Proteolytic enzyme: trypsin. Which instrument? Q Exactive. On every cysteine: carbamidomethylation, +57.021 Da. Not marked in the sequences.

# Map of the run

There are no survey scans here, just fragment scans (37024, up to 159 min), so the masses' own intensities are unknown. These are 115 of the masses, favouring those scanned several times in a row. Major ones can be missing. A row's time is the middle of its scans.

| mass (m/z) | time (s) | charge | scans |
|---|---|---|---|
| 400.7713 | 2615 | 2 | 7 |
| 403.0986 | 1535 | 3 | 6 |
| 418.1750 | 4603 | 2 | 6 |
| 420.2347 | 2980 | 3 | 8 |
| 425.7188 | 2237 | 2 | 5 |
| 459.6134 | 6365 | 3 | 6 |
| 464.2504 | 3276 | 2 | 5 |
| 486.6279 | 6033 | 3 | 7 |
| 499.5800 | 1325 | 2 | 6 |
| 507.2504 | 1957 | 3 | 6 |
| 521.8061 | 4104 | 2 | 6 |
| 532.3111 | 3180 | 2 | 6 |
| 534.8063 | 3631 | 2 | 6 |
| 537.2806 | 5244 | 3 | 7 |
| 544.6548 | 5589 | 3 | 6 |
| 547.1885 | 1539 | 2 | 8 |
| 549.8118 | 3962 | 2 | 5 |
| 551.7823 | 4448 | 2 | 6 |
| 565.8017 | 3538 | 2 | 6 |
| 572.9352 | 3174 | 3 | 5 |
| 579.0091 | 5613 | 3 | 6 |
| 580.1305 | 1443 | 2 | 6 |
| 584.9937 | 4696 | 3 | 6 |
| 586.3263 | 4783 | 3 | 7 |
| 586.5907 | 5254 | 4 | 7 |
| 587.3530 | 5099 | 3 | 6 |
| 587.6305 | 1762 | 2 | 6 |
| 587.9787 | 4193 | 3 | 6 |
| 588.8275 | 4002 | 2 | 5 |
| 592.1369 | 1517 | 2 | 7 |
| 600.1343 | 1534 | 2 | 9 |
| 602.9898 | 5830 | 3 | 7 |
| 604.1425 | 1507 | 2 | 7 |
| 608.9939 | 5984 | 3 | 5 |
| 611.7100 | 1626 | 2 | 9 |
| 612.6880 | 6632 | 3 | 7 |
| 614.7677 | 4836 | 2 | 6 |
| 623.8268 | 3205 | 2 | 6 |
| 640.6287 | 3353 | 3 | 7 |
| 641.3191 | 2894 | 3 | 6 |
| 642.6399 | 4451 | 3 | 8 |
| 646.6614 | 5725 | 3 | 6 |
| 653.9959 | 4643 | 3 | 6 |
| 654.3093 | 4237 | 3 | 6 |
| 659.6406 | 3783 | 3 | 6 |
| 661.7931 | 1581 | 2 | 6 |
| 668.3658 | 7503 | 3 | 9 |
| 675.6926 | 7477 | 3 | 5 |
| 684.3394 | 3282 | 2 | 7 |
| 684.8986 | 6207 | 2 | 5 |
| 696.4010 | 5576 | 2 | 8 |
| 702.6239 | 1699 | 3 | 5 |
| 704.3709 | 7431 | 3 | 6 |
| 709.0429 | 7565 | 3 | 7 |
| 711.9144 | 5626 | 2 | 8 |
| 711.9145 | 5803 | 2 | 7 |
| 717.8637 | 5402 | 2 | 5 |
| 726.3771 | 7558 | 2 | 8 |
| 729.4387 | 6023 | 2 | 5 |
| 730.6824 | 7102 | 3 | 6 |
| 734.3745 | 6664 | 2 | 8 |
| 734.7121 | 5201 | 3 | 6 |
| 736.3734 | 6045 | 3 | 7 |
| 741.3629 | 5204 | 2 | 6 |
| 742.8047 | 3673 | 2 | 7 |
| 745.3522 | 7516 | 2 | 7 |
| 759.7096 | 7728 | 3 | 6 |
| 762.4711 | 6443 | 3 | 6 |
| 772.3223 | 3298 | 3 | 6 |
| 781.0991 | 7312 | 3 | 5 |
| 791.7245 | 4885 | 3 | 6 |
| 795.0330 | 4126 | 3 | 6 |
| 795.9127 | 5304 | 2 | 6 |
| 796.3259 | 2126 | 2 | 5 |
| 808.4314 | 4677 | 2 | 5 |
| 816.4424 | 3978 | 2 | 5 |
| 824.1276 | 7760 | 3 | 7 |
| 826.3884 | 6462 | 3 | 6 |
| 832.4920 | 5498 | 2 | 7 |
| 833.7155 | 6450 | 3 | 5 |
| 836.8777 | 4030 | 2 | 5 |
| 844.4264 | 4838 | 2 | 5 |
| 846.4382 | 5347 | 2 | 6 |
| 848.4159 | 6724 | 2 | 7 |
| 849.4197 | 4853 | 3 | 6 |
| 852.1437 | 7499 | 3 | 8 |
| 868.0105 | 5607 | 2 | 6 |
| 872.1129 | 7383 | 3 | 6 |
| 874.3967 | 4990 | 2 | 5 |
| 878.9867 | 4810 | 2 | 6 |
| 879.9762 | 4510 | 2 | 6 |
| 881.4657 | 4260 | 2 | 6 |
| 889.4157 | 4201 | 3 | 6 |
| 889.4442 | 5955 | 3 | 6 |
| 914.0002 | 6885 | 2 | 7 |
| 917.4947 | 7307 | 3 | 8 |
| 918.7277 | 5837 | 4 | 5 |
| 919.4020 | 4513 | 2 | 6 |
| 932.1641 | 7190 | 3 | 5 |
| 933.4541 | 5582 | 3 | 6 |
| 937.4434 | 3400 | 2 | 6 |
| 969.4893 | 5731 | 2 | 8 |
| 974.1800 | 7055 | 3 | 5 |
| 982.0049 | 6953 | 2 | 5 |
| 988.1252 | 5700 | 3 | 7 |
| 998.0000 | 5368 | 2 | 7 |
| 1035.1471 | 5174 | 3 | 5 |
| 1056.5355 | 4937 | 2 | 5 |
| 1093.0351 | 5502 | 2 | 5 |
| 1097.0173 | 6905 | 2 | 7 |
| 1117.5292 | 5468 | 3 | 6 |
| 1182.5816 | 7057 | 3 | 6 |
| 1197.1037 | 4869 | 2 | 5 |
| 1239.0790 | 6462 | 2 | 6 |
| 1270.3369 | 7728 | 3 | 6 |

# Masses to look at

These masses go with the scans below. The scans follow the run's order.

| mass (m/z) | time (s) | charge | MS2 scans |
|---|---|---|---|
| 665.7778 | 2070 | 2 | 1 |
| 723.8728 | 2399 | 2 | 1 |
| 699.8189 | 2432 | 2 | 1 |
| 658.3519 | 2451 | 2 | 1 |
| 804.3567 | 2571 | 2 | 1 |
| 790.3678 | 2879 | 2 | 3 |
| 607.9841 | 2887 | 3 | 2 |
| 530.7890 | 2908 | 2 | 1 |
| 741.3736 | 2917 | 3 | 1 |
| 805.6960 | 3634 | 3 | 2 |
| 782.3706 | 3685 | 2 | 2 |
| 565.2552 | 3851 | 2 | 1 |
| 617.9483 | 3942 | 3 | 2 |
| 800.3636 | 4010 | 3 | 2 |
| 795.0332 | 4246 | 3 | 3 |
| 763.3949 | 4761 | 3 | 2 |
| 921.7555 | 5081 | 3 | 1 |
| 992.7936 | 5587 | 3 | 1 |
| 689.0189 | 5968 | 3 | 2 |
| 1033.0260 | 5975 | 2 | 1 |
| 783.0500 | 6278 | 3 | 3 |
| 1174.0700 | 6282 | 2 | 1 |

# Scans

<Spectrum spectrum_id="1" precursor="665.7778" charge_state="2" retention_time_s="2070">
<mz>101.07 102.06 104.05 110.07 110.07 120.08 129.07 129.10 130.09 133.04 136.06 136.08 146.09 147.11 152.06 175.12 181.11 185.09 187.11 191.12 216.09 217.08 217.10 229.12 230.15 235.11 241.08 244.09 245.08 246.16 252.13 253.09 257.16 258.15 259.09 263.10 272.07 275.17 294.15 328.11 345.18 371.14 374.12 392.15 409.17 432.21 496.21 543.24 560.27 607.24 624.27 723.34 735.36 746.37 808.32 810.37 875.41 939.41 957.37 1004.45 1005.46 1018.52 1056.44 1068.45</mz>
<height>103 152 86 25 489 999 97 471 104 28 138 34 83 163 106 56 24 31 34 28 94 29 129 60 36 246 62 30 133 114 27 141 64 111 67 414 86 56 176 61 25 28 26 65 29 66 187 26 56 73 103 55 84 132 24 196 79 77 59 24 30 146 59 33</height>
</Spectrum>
Leading candidate: FDEESVQSDM[+15.9949]K (confident, 99%)
Peak assignments: F immonium = 120.08, y1-H2O = 129.10, b2 = 263.10, a2 = 235.11, y7 = 810.37, y4 = 496.21, y2 = 294.15, y1 = 147.11, E immonium = 102.06, int. DE = 245.08, y7-CH4SO = 746.37, y1-NH3 = 130.09, Q immonium = 101.07, y5 = 624.27, M immonium = 104.05, y8-CH4SO = 875.41, y8 = 939.41, y5-NH3 = 607.24, int. EE = 259.09, y4-CH4SO = 432.21, b3 = 392.15, int. EE-H2O = 241.08, y5-CH4SO = 560.27, y6 = 723.34, y2-CH4SO = 230.15, int. SV = 187.11, y9 = 1068.45, y9-CH4SO isotope = 1005.46, y3 = 409.17, int. ES = 217.08, int. DEE = 374.12, y3-CH4SO = 345.18, y9-CH4SO = 1004.45

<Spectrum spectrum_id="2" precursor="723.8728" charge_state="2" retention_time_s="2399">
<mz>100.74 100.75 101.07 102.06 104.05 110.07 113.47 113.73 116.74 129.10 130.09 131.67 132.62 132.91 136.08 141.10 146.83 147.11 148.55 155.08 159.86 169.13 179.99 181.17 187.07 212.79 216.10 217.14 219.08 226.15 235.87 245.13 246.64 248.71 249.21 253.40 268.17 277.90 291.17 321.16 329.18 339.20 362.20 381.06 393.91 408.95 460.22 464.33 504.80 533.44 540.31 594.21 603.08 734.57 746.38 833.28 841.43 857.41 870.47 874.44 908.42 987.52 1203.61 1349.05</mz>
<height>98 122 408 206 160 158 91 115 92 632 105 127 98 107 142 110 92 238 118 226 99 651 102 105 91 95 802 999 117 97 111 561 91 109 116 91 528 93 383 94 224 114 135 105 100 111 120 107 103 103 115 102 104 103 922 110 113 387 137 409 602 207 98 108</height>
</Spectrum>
Leading candidate: LMSQLQGQAQAGSK (confident, 99%)
Peak assignments: a2 = 217.14, y8 = 746.38, int. AGS = 216.10, y1-H2O = 129.10, b2 = 245.13, y9 = 874.44, Q immonium = 101.07, y9-NH3 = 857.41, y3 = 291.17, y1 = 147.11, int. SQL = 329.18, y10 = 987.52, M immonium = 104.05, y4 = 362.20, b4 = 460.22, y1-NH3 = 130.09

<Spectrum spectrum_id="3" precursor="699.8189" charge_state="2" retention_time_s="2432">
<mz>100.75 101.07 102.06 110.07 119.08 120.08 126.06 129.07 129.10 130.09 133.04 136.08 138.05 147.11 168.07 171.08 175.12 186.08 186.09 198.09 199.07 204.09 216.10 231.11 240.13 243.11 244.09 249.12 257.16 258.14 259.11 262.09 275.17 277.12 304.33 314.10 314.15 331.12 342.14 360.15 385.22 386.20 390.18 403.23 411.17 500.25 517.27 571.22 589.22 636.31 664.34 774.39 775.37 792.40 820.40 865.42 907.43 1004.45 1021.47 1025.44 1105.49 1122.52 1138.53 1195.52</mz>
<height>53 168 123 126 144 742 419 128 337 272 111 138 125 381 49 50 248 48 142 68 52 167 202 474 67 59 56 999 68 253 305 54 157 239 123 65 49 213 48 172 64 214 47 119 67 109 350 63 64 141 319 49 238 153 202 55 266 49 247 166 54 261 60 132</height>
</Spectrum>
Leading candidate: EFTNDQFNQQK (confident, 99%)
Peak assignments: a2 = 249.12, F immonium = 120.08, y1 = 147.11, y4 = 517.27, y1-H2O = 129.10, y5 = 664.34, b2-H2O = 259.11, y1-NH3 = 130.09, y7 = 907.43, y9 = 1122.52, y2-NH3 = 258.14, y8 = 1021.47, b2 = 277.12, y6-NH3 = 775.37, y3-NH3 = 386.20, int. TND = 331.12, int. TN = 216.10, b3-H2O = 360.15, Q immonium = 101.07, y2 = 275.17, y6 = 792.40, a1 = 102.06, y3 = 403.23, y4-NH3 = 500.25, y2-H2O = 257.16, int. TN-H2O = 198.09, y3-H2O = 385.22, b5-H2O = 589.22, int. NQ = 243.11, int. DQ = 244.09, y9-NH3 = 1105.49, y8-NH3 = 1004.45, int. QFN = 390.18

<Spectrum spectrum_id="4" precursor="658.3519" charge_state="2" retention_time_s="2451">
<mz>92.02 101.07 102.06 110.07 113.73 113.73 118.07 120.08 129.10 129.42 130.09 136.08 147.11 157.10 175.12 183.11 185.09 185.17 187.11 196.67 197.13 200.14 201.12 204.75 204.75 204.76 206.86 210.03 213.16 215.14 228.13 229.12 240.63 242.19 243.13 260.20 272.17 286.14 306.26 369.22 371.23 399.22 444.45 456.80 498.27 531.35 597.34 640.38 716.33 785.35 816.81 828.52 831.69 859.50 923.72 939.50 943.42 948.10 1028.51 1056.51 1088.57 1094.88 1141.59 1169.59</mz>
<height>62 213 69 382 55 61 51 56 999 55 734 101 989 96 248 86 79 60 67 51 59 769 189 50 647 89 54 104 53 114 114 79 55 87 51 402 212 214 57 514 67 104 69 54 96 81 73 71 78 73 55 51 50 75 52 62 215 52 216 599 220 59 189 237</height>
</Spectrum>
Leading candidate: NLNDGRDTGLIK (leaning, 80%)
Peak assignments: y1-H2O = 129.10, y1 = 147.11, a2 = 200.14, y1-NH3 = 130.09, b10 = 1056.51, y2 = 260.20, b11 = 1169.59, y10 = 1088.57, a10 = 1028.51, b9 = 943.42, a11 = 1141.59, b2 = 228.13, y2-H2O = 242.19, y5 = 531.35, y8 = 859.50, b7 = 785.35

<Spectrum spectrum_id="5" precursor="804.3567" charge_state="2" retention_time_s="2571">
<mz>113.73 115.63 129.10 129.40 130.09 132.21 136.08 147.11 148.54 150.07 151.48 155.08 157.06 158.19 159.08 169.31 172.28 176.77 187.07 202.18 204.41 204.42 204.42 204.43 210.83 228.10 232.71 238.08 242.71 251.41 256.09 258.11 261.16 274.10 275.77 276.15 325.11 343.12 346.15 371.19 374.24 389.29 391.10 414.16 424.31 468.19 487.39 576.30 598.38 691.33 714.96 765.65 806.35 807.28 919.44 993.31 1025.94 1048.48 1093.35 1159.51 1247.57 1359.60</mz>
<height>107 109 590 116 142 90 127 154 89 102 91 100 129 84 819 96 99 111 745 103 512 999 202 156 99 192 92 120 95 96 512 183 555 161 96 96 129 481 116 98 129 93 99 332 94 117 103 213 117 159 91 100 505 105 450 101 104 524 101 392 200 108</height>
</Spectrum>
Leading candidate: DASSAQELDDSDLNK (confident, 99%)
Peak assignments: a2 = 159.08, b2 = 187.07, y1-H2O = 129.10, y2 = 261.16, y9 = 1048.48, b3-H2O = 256.09, y7 = 806.35, b4-H2O = 343.12, y8 = 919.44, y10-NH3 = 1159.51, b5-H2O = 414.16, y5 = 576.30, y11 = 1247.57, int. QE = 258.11, b3 = 274.10, y6 = 691.33, y1 = 147.11, y1-NH3 = 130.09, y3 = 374.24, int. QEL = 371.19

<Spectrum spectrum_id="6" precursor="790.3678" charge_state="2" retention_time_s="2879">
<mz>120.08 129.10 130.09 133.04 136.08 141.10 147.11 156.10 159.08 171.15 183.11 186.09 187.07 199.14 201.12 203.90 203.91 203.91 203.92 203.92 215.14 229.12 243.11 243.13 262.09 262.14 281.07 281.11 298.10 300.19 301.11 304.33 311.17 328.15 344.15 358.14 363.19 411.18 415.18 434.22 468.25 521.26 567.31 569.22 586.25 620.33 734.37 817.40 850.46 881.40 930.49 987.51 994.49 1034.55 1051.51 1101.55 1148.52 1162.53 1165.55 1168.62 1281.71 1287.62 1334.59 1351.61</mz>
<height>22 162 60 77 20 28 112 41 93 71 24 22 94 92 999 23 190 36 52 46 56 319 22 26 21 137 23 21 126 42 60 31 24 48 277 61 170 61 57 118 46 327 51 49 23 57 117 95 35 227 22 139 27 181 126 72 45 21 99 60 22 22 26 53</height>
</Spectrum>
Leading candidate: DIDANGIM[+15.9949]NVSATDK (confident, 99%)
Peak assignments: a2 = 201.12, y5 = 521.26, b2 = 229.12, b3 = 344.15, y8 = 881.40, y3 = 363.19, y1-H2O = 129.10, y10-CH4SO = 987.51, y2 = 262.14, y10 = 1051.51, y4 = 434.22, y7 = 734.37, y1 = 147.11, y11 = 1165.55, y8-CH4SO = 817.40, int. DA = 187.07, int. SA = 159.08, y11-CH4SO = 1101.55, int. DANG = 358.14, int. DAN = 301.11, y1-NH3 = 130.09, b4 = 415.18, y6 = 620.33, y13 = 1351.61, b6-NH3 = 569.22, y11-NH3 = 1148.52, y9 = 994.49, y13-NH3 = 1334.59, b6 = 586.25, int. AN = 186.09, y9-CH4SO = 930.49, int. ANG = 243.11, y13-CH4SO = 1287.62, int. M[+15.9949]N = 262.09

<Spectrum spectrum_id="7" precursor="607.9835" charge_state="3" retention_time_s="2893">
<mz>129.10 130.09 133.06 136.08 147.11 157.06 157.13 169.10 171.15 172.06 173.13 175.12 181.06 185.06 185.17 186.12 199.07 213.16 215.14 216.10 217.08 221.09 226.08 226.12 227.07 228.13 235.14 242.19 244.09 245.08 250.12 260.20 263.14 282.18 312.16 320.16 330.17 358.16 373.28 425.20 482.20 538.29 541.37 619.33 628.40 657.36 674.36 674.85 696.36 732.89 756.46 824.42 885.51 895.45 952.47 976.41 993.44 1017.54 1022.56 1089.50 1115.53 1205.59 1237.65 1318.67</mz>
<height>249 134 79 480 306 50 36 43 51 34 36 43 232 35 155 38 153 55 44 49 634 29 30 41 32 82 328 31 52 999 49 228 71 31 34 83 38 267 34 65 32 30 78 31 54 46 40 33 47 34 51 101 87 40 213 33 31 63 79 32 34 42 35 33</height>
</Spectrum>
Leading candidate: DELVQSQHEQSPAIIK (confident, 99%)
Peak assignments: b2 = 245.08, a2 = 217.08, y1 = 147.11, b3 = 358.16, y1-H2O = 129.10, y2 = 260.20, int. LV-CO = 185.17, y1-NH3 = 130.09, y8 = 885.51, int. VQ = 228.13, y9 = 1022.56, y5 = 541.37, int. LV = 213.16, y6 = 628.40, y7 = 756.46, int. QS = 216.10, int. PA = 169.10, y12-H2O 2+ = 674.36, a3 = 330.17, y11 = 1237.65, y13 2+ = 732.89, y3 = 373.28, y12-NH3 2+ = 674.85, b2-H2O = 227.07, int. SQHE = 482.20, y2-H2O = 242.19, int. PAI = 282.18, y11 2+ = 619.33

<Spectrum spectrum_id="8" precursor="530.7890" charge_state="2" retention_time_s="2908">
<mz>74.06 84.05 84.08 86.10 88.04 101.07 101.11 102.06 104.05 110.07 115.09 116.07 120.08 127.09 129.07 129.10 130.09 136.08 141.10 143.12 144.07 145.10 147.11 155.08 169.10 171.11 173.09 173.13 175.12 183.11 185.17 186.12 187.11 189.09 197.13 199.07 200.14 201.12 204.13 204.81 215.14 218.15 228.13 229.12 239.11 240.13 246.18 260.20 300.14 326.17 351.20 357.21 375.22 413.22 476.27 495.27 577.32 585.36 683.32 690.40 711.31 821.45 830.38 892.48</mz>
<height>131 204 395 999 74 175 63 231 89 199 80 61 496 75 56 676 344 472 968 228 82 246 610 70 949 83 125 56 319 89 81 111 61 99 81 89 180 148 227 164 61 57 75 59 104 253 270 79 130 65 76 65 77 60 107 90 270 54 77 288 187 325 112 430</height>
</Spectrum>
Leading candidate: APAMLTTEVK (confident, 99%)
Peak assignments: L/I immonium = 86.10, a2 = 141.10, b2 = 169.10, y1-H2O = 129.10, y1 = 147.11, y8 = 892.48, K-NH3 immonium = 84.08, y1-NH3 = 130.09, y7 = 821.45, y6 = 690.40, y2 = 246.18, y5 = 577.32, b3 = 240.13, E immonium = 102.06, E-H2O immonium = 84.05, int. EV-CO = 201.12, T immonium = 74.06, int. PAM = 300.14, y4 = 476.27, y9 2+ = 495.27, M immonium = 104.05, int. LT-H2O = 197.13, y3 = 375.22, y3-H2O = 357.21, K immonium = 101.11, int. LT = 215.14, int. PAML = 413.22, int. EV = 229.12

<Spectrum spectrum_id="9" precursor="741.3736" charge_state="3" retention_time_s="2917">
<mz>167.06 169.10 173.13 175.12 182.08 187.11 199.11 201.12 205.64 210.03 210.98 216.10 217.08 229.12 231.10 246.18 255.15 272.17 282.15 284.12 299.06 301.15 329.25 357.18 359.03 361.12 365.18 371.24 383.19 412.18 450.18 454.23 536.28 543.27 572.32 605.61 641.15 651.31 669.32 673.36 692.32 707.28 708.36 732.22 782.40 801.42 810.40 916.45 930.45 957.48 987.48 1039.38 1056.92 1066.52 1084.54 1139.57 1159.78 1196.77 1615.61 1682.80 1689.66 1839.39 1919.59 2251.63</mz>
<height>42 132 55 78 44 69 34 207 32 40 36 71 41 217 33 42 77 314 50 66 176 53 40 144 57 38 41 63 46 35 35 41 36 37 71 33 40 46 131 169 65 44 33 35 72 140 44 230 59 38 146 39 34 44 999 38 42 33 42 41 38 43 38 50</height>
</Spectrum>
Leading candidate: VEQPPSTASQLPADQTSNVPR (confident, 99%)
Peak assignments: y10 = 1084.54, y2 = 272.17, y8 = 916.45, b2 = 229.12, a2 = 201.12, y6 = 673.36, y9 = 987.48, b3 = 357.18, y7 = 801.42, int. PA = 169.10, y1 = 175.12, y2-NH3 = 255.15, a8 = 782.40, int. SQ = 216.10, y5 = 572.32, int. PAD = 284.12, y3 = 371.24, int. SNV = 301.15, int. PPS = 282.15, int. PPST = 383.19, b8 = 810.40, y10-H2O = 1066.52, b4 = 454.23, int. PADQ = 412.18

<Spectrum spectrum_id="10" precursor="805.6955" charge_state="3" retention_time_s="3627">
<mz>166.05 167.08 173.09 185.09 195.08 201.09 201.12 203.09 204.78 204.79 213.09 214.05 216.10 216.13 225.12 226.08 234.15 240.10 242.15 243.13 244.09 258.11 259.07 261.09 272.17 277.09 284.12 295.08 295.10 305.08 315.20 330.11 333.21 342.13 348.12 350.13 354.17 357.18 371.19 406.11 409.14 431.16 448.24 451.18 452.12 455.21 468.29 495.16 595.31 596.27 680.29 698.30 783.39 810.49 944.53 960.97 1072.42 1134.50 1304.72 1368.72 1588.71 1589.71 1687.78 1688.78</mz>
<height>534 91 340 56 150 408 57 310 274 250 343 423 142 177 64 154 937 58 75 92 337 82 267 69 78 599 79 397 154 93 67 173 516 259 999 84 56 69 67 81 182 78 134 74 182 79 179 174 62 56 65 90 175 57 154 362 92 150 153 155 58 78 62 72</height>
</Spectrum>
Leading candidate: AEM[+15.9949]M[+15.9949]PDELPDRSEVTSFDVSK (fairly confident, 90%)
Peak assignments: b3 = 348.12, y2 = 234.15, y3 = 333.21, b2 = 201.09, y17 2+ = 960.97, a2 = 173.09, int. PDE = 342.13, y2-H2O = 216.13, y7 = 783.39, b4 = 495.16, b3-H2O = 330.11, y4 = 448.24, int. SFD = 350.13, b3-CH4SO = 284.12, int. PDEL = 455.21, b4-CH4SO = 431.16, int. TSFD = 451.18, y3-H2O = 315.20, y5 = 595.31

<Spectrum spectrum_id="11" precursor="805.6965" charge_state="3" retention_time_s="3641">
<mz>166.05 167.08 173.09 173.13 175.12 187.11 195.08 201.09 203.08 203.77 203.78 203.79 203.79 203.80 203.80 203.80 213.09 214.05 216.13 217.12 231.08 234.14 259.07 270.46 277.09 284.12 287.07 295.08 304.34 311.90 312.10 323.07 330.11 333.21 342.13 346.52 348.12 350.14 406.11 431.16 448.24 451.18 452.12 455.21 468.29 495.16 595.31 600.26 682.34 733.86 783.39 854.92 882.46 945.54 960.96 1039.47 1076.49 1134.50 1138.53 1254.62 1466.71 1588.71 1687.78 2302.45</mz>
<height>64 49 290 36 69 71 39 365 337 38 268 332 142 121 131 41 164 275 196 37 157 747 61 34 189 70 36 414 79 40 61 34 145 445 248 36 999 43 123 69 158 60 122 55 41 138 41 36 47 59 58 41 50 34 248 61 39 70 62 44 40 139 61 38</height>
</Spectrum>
Same precursor as scan 10 and at about the same time. Recurring here: scan 10's b3, b4, y2, y3, y4, y5, y7 and y17 2+.
Leading candidate: AEM[+15.9949]M[+15.9949]PDELPDRSEVTSFDVSK (confident, 99%)
Peak assignments: b3 = 348.12, y2 = 234.14, y3 = 333.21, int. M[+15.9949]M[+15.9949] = 295.08, b2 = 201.09, a2 = 173.09, int. PDE = 342.13, y17 2+ = 960.96, y2-H2O = 216.13, int. EM[+15.9949] = 277.09, int. PD = 213.09, y4 = 448.24, b3-H2O = 330.11, b4 = 495.16, int. VS = 187.11, b3-CH4SO = 284.12, b4-CH4SO = 431.16, int. EM[+15.9949]-H2O = 259.07, int. TSFD = 451.18, y13 2+ = 733.86, y7 = 783.39, int. PDEL = 455.21, y8 = 882.46, y6 = 682.34, y11 = 1254.62, int. SFD = 350.14, y5 = 595.31, y15 2+ = 854.92, y13 = 1466.71, y2-NH3 = 217.12

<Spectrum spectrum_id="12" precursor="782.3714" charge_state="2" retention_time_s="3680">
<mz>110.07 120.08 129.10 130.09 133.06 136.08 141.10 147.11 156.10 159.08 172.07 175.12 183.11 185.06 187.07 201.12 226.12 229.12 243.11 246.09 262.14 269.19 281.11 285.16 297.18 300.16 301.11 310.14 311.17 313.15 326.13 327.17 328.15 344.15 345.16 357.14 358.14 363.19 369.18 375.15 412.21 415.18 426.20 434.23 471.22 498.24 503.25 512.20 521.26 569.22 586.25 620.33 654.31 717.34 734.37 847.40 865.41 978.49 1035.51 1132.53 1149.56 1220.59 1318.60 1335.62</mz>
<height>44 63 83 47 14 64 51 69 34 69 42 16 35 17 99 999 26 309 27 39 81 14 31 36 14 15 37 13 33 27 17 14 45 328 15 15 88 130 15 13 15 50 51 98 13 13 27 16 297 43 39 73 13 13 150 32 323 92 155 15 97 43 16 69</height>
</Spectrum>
Compared with scan 6, the neutral mass is about 15.99 Da lighter. Recurring here: scan 6's b6, y1, y2, y3, y4, y5, y6 and y7. Shifted by that mass: that scan's y8 to 865.41, y9 to 978.49, y10 to 1035.51, y11 to 1149.56, y13 to 1335.62.
Leading candidate: DIDANGIMNVSATDK (confident, 99%)
Peak assignments: a2 = 201.12, b3 = 344.15, y8 = 865.41, b2 = 229.12, y5 = 521.26, y10 = 1035.51, y7 = 734.37, y3 = 363.19, int. DA = 187.07, y4 = 434.23, y11 = 1149.56, y9 = 978.49, int. DANG = 358.14, y1-H2O = 129.10, y2 = 262.14, y6 = 620.33, y1 = 147.11, int. SA = 159.08, y13 = 1335.62, b4 = 415.18, y1-NH3 = 130.09, b6-NH3 = 569.22, y12 = 1220.59, int. NG = 172.07, int. MN = 246.09, b6 = 586.25, int. DAN = 301.11, int. NGI = 285.16, y8-H2O = 847.40, int. ANG = 243.11, y5-H2O = 503.25, b3-H2O = 326.13, y13-NH3 = 1318.60, b5-NH3 = 512.20, int. MNV = 345.16, int. IDA = 300.16, y11-NH3 = 1132.53, y7-NH3 = 717.34, int. SATD = 375.15

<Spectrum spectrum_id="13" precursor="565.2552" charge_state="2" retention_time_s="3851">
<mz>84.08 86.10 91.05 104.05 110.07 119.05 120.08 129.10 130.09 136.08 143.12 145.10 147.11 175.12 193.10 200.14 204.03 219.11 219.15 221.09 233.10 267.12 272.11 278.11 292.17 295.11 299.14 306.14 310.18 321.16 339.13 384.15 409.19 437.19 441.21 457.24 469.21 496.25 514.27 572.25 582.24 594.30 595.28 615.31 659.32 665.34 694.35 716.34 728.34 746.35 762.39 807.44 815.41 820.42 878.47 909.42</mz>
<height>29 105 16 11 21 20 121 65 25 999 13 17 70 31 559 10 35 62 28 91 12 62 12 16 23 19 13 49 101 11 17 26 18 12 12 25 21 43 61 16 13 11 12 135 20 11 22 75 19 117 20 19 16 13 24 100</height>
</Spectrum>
Leading candidate: GYYMTGFYK (confident, 99%)
Peak assignments: Y immonium = 136.08, a2 = 193.10, y5 = 615.31, F immonium = 120.08, y6 = 746.35, y2 = 310.18, y7 = 909.42, b2 = 221.09, y1 = 147.11, y1-H2O = 129.10, int. YM-CO = 267.12, y4 = 514.27, int. TGF = 306.14, y4-H2O = 496.25, K-NH3 immonium = 84.08, b3 = 384.15, y3 = 457.24, y1-NH3 = 130.09, y2-H2O = 292.17, int. TGFY = 469.21, y6-H2O = 728.34, int. YM = 295.11, int. MT = 233.10, int. MTGF = 437.19, M immonium = 104.05

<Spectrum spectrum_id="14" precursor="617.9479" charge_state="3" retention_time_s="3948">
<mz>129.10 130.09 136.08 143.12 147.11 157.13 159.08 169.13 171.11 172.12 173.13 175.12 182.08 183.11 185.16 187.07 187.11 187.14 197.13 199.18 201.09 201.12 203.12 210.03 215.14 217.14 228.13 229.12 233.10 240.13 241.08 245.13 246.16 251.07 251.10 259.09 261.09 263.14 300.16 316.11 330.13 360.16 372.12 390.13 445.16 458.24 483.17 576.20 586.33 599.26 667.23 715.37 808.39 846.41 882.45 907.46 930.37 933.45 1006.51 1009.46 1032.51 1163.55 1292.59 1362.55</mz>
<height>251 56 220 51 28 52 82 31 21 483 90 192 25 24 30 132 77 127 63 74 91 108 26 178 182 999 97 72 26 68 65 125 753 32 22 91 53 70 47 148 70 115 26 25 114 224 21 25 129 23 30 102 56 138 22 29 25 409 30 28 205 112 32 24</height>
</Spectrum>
Leading candidate: MLDAEEMVSMEKPDAR (confident, 99%)
Peak assignments: a2 = 217.14, y2 = 246.16, y8 = 933.45, y4 = 458.24, y9 = 1032.51, y1 = 175.12, int. DAE = 316.11, y7 = 846.41, int. DA = 187.07, y5 = 586.33, b2 = 245.13, b3 = 360.16, int. DAEE = 445.16, y10 = 1163.55, int. LD-CO = 201.12, y6 = 715.37, int. EE = 259.09, int. AE = 201.09, int. DA-CO = 159.08, int. VS = 187.11, int. LD = 229.12, int. AEE = 330.13, int. EE-H2O = 241.08, int. EM = 261.09, int. LDA = 300.16, y11 = 1292.59, int. EM-CO = 233.10, int. EEM-H2O = 372.12, int. EEM = 390.13

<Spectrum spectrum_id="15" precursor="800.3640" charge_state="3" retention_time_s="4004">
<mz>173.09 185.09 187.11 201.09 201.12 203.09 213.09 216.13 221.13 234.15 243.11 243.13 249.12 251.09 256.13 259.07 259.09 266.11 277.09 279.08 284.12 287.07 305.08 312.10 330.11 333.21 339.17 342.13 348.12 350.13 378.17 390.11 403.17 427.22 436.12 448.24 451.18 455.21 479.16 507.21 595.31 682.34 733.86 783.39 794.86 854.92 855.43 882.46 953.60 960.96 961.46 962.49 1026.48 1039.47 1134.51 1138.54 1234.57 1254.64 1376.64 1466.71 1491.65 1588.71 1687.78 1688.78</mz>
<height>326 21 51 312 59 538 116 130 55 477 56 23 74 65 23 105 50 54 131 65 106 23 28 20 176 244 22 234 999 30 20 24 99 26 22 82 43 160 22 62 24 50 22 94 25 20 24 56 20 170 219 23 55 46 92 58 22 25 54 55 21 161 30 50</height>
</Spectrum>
Relative to scan 10, the neutral mass is about 15.99 Da lighter. Recurring here: that scan's b2, b3, y2, y3, y4, y5, y7 and y17 2+. Moved by the same mass: that scan's b4 to 479.16.
Leading candidate: AEM[+15.9949]MPDELPDRSEVTSFDVSK (confident, 99%)
Peak assignments: b3 = 348.12, y2 = 234.15, a2 = 173.09, b2 = 201.09, y3 = 333.21, int. PDE = 342.13, y17 2+ isotope = 961.46, b3-H2O = 330.11, y17 2+ = 960.96, int. PDEL = 455.21, int. EM[+15.9949] = 277.09, y2-H2O = 216.13, int. PD = 213.09, b3-CH4SO = 284.12, int. EM[+15.9949]-H2O = 259.07, y7 = 783.39, y4 = 448.24, int. M[+15.9949]M = 279.08, int. M[+15.9949]M-CO = 251.09, int. VT = 201.12, y8 = 882.46, y13 = 1466.71, y18 2+ = 1026.48, int. VS = 187.11, y6 = 682.34, int. TSFD = 451.18, int. SFD = 350.13, y11 = 1254.64, y5 = 595.31, y15 2+ isotope = 855.43, int. EL = 243.13, y13 2+ = 733.86, b4 = 479.16, int. PD-CO = 185.09, y15 2+ = 854.92

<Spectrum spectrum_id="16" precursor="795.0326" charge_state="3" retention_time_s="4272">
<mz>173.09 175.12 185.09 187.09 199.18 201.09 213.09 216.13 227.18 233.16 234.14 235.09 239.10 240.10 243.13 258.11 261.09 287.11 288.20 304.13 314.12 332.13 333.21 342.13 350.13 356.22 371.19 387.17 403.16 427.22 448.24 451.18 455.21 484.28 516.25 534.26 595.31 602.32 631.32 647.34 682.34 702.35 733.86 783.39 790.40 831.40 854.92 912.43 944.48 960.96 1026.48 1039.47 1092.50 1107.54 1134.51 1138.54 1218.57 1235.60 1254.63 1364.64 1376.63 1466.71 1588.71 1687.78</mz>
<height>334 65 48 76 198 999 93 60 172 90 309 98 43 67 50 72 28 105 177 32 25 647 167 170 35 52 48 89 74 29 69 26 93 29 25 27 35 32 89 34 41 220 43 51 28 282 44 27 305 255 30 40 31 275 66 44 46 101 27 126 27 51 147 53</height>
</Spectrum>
Relative to scan 15, this peptide measures about 15.99 Da lighter. Recurring here: scan 15's y6, y7, y11, y13, y13 2+, y15 2+, y17 2+ and y18 2+. Shifted by that mass: that scan's b3 to 332.13.
Leading candidate: AEMMPDELPDRSEVTSFDVSK (confident, 99%)
Peak assignments: b2 = 201.09, b3 = 332.13, a2 = 173.09, y2 = 234.14, y17 2+ = 960.96, int. PDE = 342.13, y3 = 333.21, int. PD = 213.09, int. PDEL = 455.21, y4 = 448.24, y2-H2O = 216.13, y13 = 1466.71, y7 = 783.39, int. EL = 243.13, int. PD-CO = 185.09, y15 2+ = 854.92, y13 2+ = 733.86, y6 = 682.34, int. SFD = 350.13, y5 = 595.31, a3 = 304.13, y18 2+ = 1026.48, y14 2+ = 790.40, int. EM = 261.09, y11 = 1254.63, y16 2+ = 912.43, int. TSFD = 451.18, b3-H2O = 314.12
Probably mixed in: LLEQYLEANNDIR, charge 2, m/z 795.91; its peaks: y1 = 175.12, b2 = 227.18, y2 = 288.20, b3 = 356.22, b4 = 484.28, y5 = 631.32, b5 = 647.34, y6 = 702.35, y7 = 831.40, y8 = 944.48, y9 = 1107.54, y10 = 1235.60, y11 = 1364.64

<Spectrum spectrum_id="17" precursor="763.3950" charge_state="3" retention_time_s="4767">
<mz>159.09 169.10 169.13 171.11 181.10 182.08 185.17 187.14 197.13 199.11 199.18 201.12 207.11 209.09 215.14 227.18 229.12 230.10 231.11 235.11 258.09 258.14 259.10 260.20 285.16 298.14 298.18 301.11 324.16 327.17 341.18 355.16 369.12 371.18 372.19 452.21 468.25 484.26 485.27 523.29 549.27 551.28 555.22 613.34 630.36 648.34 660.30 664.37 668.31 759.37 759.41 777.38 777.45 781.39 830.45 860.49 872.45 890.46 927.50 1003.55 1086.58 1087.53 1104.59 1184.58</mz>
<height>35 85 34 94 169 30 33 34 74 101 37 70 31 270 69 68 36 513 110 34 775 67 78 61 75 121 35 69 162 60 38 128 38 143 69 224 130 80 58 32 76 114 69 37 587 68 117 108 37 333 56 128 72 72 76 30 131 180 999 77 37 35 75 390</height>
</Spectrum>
Leading candidate: no confident match

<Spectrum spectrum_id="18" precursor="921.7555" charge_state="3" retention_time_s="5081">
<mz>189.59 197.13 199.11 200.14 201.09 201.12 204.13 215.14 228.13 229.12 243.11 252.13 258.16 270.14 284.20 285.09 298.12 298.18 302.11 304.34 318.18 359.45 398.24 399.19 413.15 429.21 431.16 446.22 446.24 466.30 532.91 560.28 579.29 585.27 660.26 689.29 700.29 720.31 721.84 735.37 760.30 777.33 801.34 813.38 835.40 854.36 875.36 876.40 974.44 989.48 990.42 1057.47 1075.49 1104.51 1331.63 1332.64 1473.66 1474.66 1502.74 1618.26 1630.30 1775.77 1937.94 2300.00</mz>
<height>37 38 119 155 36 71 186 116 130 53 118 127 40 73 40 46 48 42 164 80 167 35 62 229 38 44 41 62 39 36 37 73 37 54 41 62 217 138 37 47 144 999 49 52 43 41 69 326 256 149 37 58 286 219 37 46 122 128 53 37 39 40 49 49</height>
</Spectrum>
Leading candidate: KWDSGDWVTPTAEWDLVGCNQNGK (confident, 99%)
Peak assignments: y7 = 777.33, y8 = 876.40, b9 = 1075.49, b8 = 974.44, int. PTAE = 399.19, y10 = 1104.51, int. PTAEWD = 700.29, y2 = 204.13, y3 = 318.18, int. WD = 302.11, y9 = 989.48, y7-NH3 = 760.30, y6 = 720.31, b13 isotope = 1474.66, int. PTA-H2O = 252.13, b13 = 1473.66, int. TP = 199.11, int. NQ = 243.11, int. PTA = 270.14, y5 = 560.28, int. VT = 201.12, b7 = 875.36, b6 = 689.29, b9-H2O = 1057.47, int. PTAEW = 585.27, int. DL = 229.12, b20-H2O = 2300.00, y4-NH3 = 429.21, int. VTP = 298.18, int. EWD = 431.16, y4 = 446.24, int. EWD-H2O = 413.15, int. AE = 201.09

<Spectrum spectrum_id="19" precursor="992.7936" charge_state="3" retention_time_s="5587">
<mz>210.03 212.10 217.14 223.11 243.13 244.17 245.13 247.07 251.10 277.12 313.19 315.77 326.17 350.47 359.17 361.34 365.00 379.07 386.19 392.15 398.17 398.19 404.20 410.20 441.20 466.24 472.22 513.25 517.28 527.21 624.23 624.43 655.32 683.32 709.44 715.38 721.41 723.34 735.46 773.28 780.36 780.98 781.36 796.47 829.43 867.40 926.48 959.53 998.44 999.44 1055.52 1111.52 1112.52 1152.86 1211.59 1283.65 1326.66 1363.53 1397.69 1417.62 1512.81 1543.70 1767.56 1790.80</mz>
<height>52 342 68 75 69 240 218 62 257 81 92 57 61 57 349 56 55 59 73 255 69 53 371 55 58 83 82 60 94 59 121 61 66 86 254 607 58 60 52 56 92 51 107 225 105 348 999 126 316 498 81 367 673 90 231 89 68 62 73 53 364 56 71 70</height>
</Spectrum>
Leading candidate: AQIFDIHVMDINYDDMEPNPTLCPK (fairly confident, 90%)
Peak assignments: y8 = 926.48, y6 = 715.38, y3 = 404.20, y2 = 244.17, y7 = 829.43, y4 = 517.28, b3 = 313.19, b11 = 1283.65, int. PNPTLC = 683.32, int. PTLC = 472.22, b9 = 1055.52, b12 = 1397.69, y3-H2O = 386.19, b15 = 1790.80, int. FDIH = 513.25, int. PNPT = 410.20

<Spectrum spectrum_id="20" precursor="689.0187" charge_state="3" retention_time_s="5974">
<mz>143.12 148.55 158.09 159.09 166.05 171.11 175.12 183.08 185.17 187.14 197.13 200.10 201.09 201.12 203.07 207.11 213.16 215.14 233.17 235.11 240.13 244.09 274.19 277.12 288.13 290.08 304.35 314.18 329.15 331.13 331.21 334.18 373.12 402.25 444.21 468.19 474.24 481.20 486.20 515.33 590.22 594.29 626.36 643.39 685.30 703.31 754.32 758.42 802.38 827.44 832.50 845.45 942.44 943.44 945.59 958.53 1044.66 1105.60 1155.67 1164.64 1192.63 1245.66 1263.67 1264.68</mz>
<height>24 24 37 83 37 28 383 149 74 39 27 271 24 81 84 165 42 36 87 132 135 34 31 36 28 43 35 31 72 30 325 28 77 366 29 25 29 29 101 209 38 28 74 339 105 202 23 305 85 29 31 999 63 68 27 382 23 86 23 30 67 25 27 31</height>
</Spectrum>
Leading candidate: AQECTIVASFLSDQLAGVR (confident, 99%)
Peak assignments: y8 = 845.45, y1 = 175.12, y9 = 958.53, y4 = 402.25, y6 = 643.39, y3 = 331.21, y7 = 758.42, b2 = 200.10, y5 = 515.33, b6 = 703.31, int. SF-CO = 207.11, b2-NH3 = 183.08, int. SF = 235.11, b6-H2O = 685.30, y10 = 1105.60, b7 = 802.38, int. SD = 203.07, int. LS = 201.12, int. IV-CO = 185.17, y6-NH3 = 626.36, b3 = 329.15, b9-H2O isotope = 943.44, y11 = 1192.63, b9-H2O = 942.44, int. EC = 290.08, int. IV = 213.16, int. TI-CO = 187.14, b5 = 590.22, y1-NH3 = 158.09, int. TI = 215.14, int. DQ = 244.09, y12 isotope = 1264.68, y3-NH3 = 314.18, y2 = 274.19, int. SDQ = 331.13, int. CTIV = 474.24, y8-H2O = 827.44, int. LSDQ = 444.21, int. VA = 171.11, y12 = 1263.67, int. TI-H2O = 197.13, y12-H2O = 1245.66, int. VA-CO = 143.12

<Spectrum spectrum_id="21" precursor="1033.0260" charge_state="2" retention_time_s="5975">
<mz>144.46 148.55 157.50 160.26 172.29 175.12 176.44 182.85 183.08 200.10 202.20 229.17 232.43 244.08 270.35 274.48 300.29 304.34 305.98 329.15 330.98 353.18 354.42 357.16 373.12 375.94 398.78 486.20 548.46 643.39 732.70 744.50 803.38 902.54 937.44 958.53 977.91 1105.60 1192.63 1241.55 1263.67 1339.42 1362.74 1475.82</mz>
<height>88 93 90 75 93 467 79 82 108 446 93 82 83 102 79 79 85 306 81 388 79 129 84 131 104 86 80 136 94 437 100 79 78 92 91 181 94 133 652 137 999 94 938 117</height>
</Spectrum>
Same neutral mass as scan 20, in a different charge state and at about the same time. The peaks in common include that scan's b2, b3, y1, y6, y9, y10, y11 and y12.
Leading candidate: AQECTIVASFLSDQLAGVR (confident, 99%)
Peak assignments: y12 = 1263.67, y13 = 1362.74, y11 = 1192.63, y1 = 175.12, b2 = 200.10, y6 = 643.39, b3 = 329.15, y9 = 958.53, y10 = 1105.60, y14 = 1475.82, b2-NH3 = 183.08

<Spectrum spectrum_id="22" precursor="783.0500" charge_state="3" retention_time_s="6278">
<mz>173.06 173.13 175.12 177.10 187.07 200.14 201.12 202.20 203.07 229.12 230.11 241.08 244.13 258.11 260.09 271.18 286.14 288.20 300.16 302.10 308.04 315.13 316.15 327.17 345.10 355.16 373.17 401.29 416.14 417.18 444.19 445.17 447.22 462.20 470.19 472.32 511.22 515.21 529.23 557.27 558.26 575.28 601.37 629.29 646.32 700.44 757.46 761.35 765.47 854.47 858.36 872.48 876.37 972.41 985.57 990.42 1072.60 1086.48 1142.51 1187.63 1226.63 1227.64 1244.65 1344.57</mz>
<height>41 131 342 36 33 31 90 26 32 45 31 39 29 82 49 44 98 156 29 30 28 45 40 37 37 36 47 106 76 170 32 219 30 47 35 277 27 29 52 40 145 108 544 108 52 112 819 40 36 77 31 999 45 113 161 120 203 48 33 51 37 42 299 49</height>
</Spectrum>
Leading candidate: QEGFLADDNLGDSLDGVEALIR (confident, 99%)
Peak assignments: y8 = 872.48, y7 = 757.46, y5 = 601.37, y1 = 175.12, y12 = 1244.65, y4 = 472.32, b4-NH3 = 445.17, y10 = 1072.60, y9 = 985.57, y2 = 288.20, b5-NH3 = 558.26, int. SL-CO = 173.13, b9 = 990.42, b9-H2O = 972.41, y6 = 700.44, b6-NH3 = 629.29, b5 = 575.28, y3 = 401.29, int. LGD = 286.14, int. SL = 201.12, b2 = 258.11, y8-H2O = 854.47, int. ADDN = 416.14, b6 = 646.32, y11 = 1187.63, int. GDS = 260.09, b13-H2O = 1344.57, b10-NH3 = 1086.48, int. LGDS = 373.17, b4 = 462.20, b3 = 315.13, int. LD = 229.12, b8 = 876.37, y2-NH3 = 271.18, y12-H2O isotope = 1227.64, int. GD = 173.06, b5-H2O = 557.27, int. DSL = 316.15, b7 = 761.35, b2-NH3 = 241.08, y12-H2O = 1226.63, int. DDN = 345.10, b11-H2O = 1142.51, int. EG = 187.07, b4-H2O = 444.19, int. DS = 203.07, b8-H2O = 858.36, a2 = 230.11, int. EGFL = 447.22, int. ADD = 302.10, int. LAD = 300.16

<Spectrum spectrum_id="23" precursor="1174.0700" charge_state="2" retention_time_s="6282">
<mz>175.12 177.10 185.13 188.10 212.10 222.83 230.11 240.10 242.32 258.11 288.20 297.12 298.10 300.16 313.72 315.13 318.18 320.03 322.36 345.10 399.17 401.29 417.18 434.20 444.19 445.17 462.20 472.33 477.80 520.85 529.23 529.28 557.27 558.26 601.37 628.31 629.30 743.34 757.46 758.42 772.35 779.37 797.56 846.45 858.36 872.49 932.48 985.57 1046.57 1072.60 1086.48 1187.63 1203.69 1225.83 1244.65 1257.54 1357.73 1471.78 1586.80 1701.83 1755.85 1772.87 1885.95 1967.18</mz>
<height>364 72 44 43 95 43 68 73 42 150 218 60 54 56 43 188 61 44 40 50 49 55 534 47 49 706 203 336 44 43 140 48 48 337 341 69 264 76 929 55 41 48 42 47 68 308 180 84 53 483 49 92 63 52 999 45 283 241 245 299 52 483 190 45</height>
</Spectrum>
The same neutral mass as scan 22, in a different charge state and at about the same time. The peaks in common include that scan's y4, y5, y7, y8, y9, y10, y11 and y12.
Leading candidate: QEGFLADDNLGDSLDGVEALIR (confident, 99%)
Peak assignments: y12 = 1244.65, y7 = 757.46, b4-NH3 = 445.17, y10 = 1072.60, y17 = 1772.87, y1 = 175.12, y5 = 601.37, b5-NH3 = 558.26, y4 = 472.33, y8 = 872.49, y16 = 1701.83, y13 = 1357.73, b6-NH3 = 629.30, y15 = 1586.80, y14 = 1471.78, y2 = 288.20, b4 = 462.20, y18 = 1885.95, b3 = 315.13, b2 = 258.11, y11 = 1187.63, y9 = 985.57, b7-H2O = 743.34, b2-H2O = 240.10, b6-H2O = 628.31, b8-H2O = 858.36, a2 = 230.11, int. GFL = 318.18, b3-H2O = 297.12, int. LAD = 300.16, y3 = 401.29, b3-NH3 = 298.10, y17-NH3 = 1755.85, int. DDN = 345.10, b4-H2O = 444.19, b10-NH3 = 1086.48, b5-H2O = 557.27, a4 = 434.20, b12-H2O = 1257.54, int. LA = 185.13

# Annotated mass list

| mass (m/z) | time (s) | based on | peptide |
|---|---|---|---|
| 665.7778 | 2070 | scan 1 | FDEESVQSDM[+15.9949]K |
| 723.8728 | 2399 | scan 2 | LMSQLQGQAQAGSK |
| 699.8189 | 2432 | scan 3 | EFTNDQFNQQK |
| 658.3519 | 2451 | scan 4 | NLNDGRDTGLIK (uncertain) |
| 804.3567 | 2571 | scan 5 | DASSAQELDDSDLNK |
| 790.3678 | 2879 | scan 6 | DIDANGIM[+15.9949]NVSATDK |
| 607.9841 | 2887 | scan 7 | DELVQSQHEQSPAIIK |
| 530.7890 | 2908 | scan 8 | APAMLTTEVK |
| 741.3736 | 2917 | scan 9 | VEQPPSTASQLPADQTSNVPR |
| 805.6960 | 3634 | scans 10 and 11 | AEM[+15.9949]M[+15.9949]PDELPDRSEVTSFDVSK |
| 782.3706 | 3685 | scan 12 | DIDANGIMNVSATDK |
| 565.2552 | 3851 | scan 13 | GYYMTGFYK |
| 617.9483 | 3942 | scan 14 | MLDAEEMVSMEKPDAR |
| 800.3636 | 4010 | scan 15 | AEM[+15.9949]MPDELPDRSEVTSFDVSK |
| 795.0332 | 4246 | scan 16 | AEMMPDELPDRSEVTSFDVSK |
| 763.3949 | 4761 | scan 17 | unknown |
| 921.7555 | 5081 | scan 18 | KWDSGDWVTPTAEWDLVGCNQNGK |
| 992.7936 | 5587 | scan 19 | AQIFDIHVMDINYDDMEPNPTLCPK |
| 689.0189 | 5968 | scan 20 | AQECTIVASFLSDQLAGVR |
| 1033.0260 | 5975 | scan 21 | AQECTIVASFLSDQLAGVR |
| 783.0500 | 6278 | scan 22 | QEGFLADDNLGDSLDGVEALIR |
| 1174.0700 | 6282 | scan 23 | QEGFLADDNLGDSLDGVEALIR |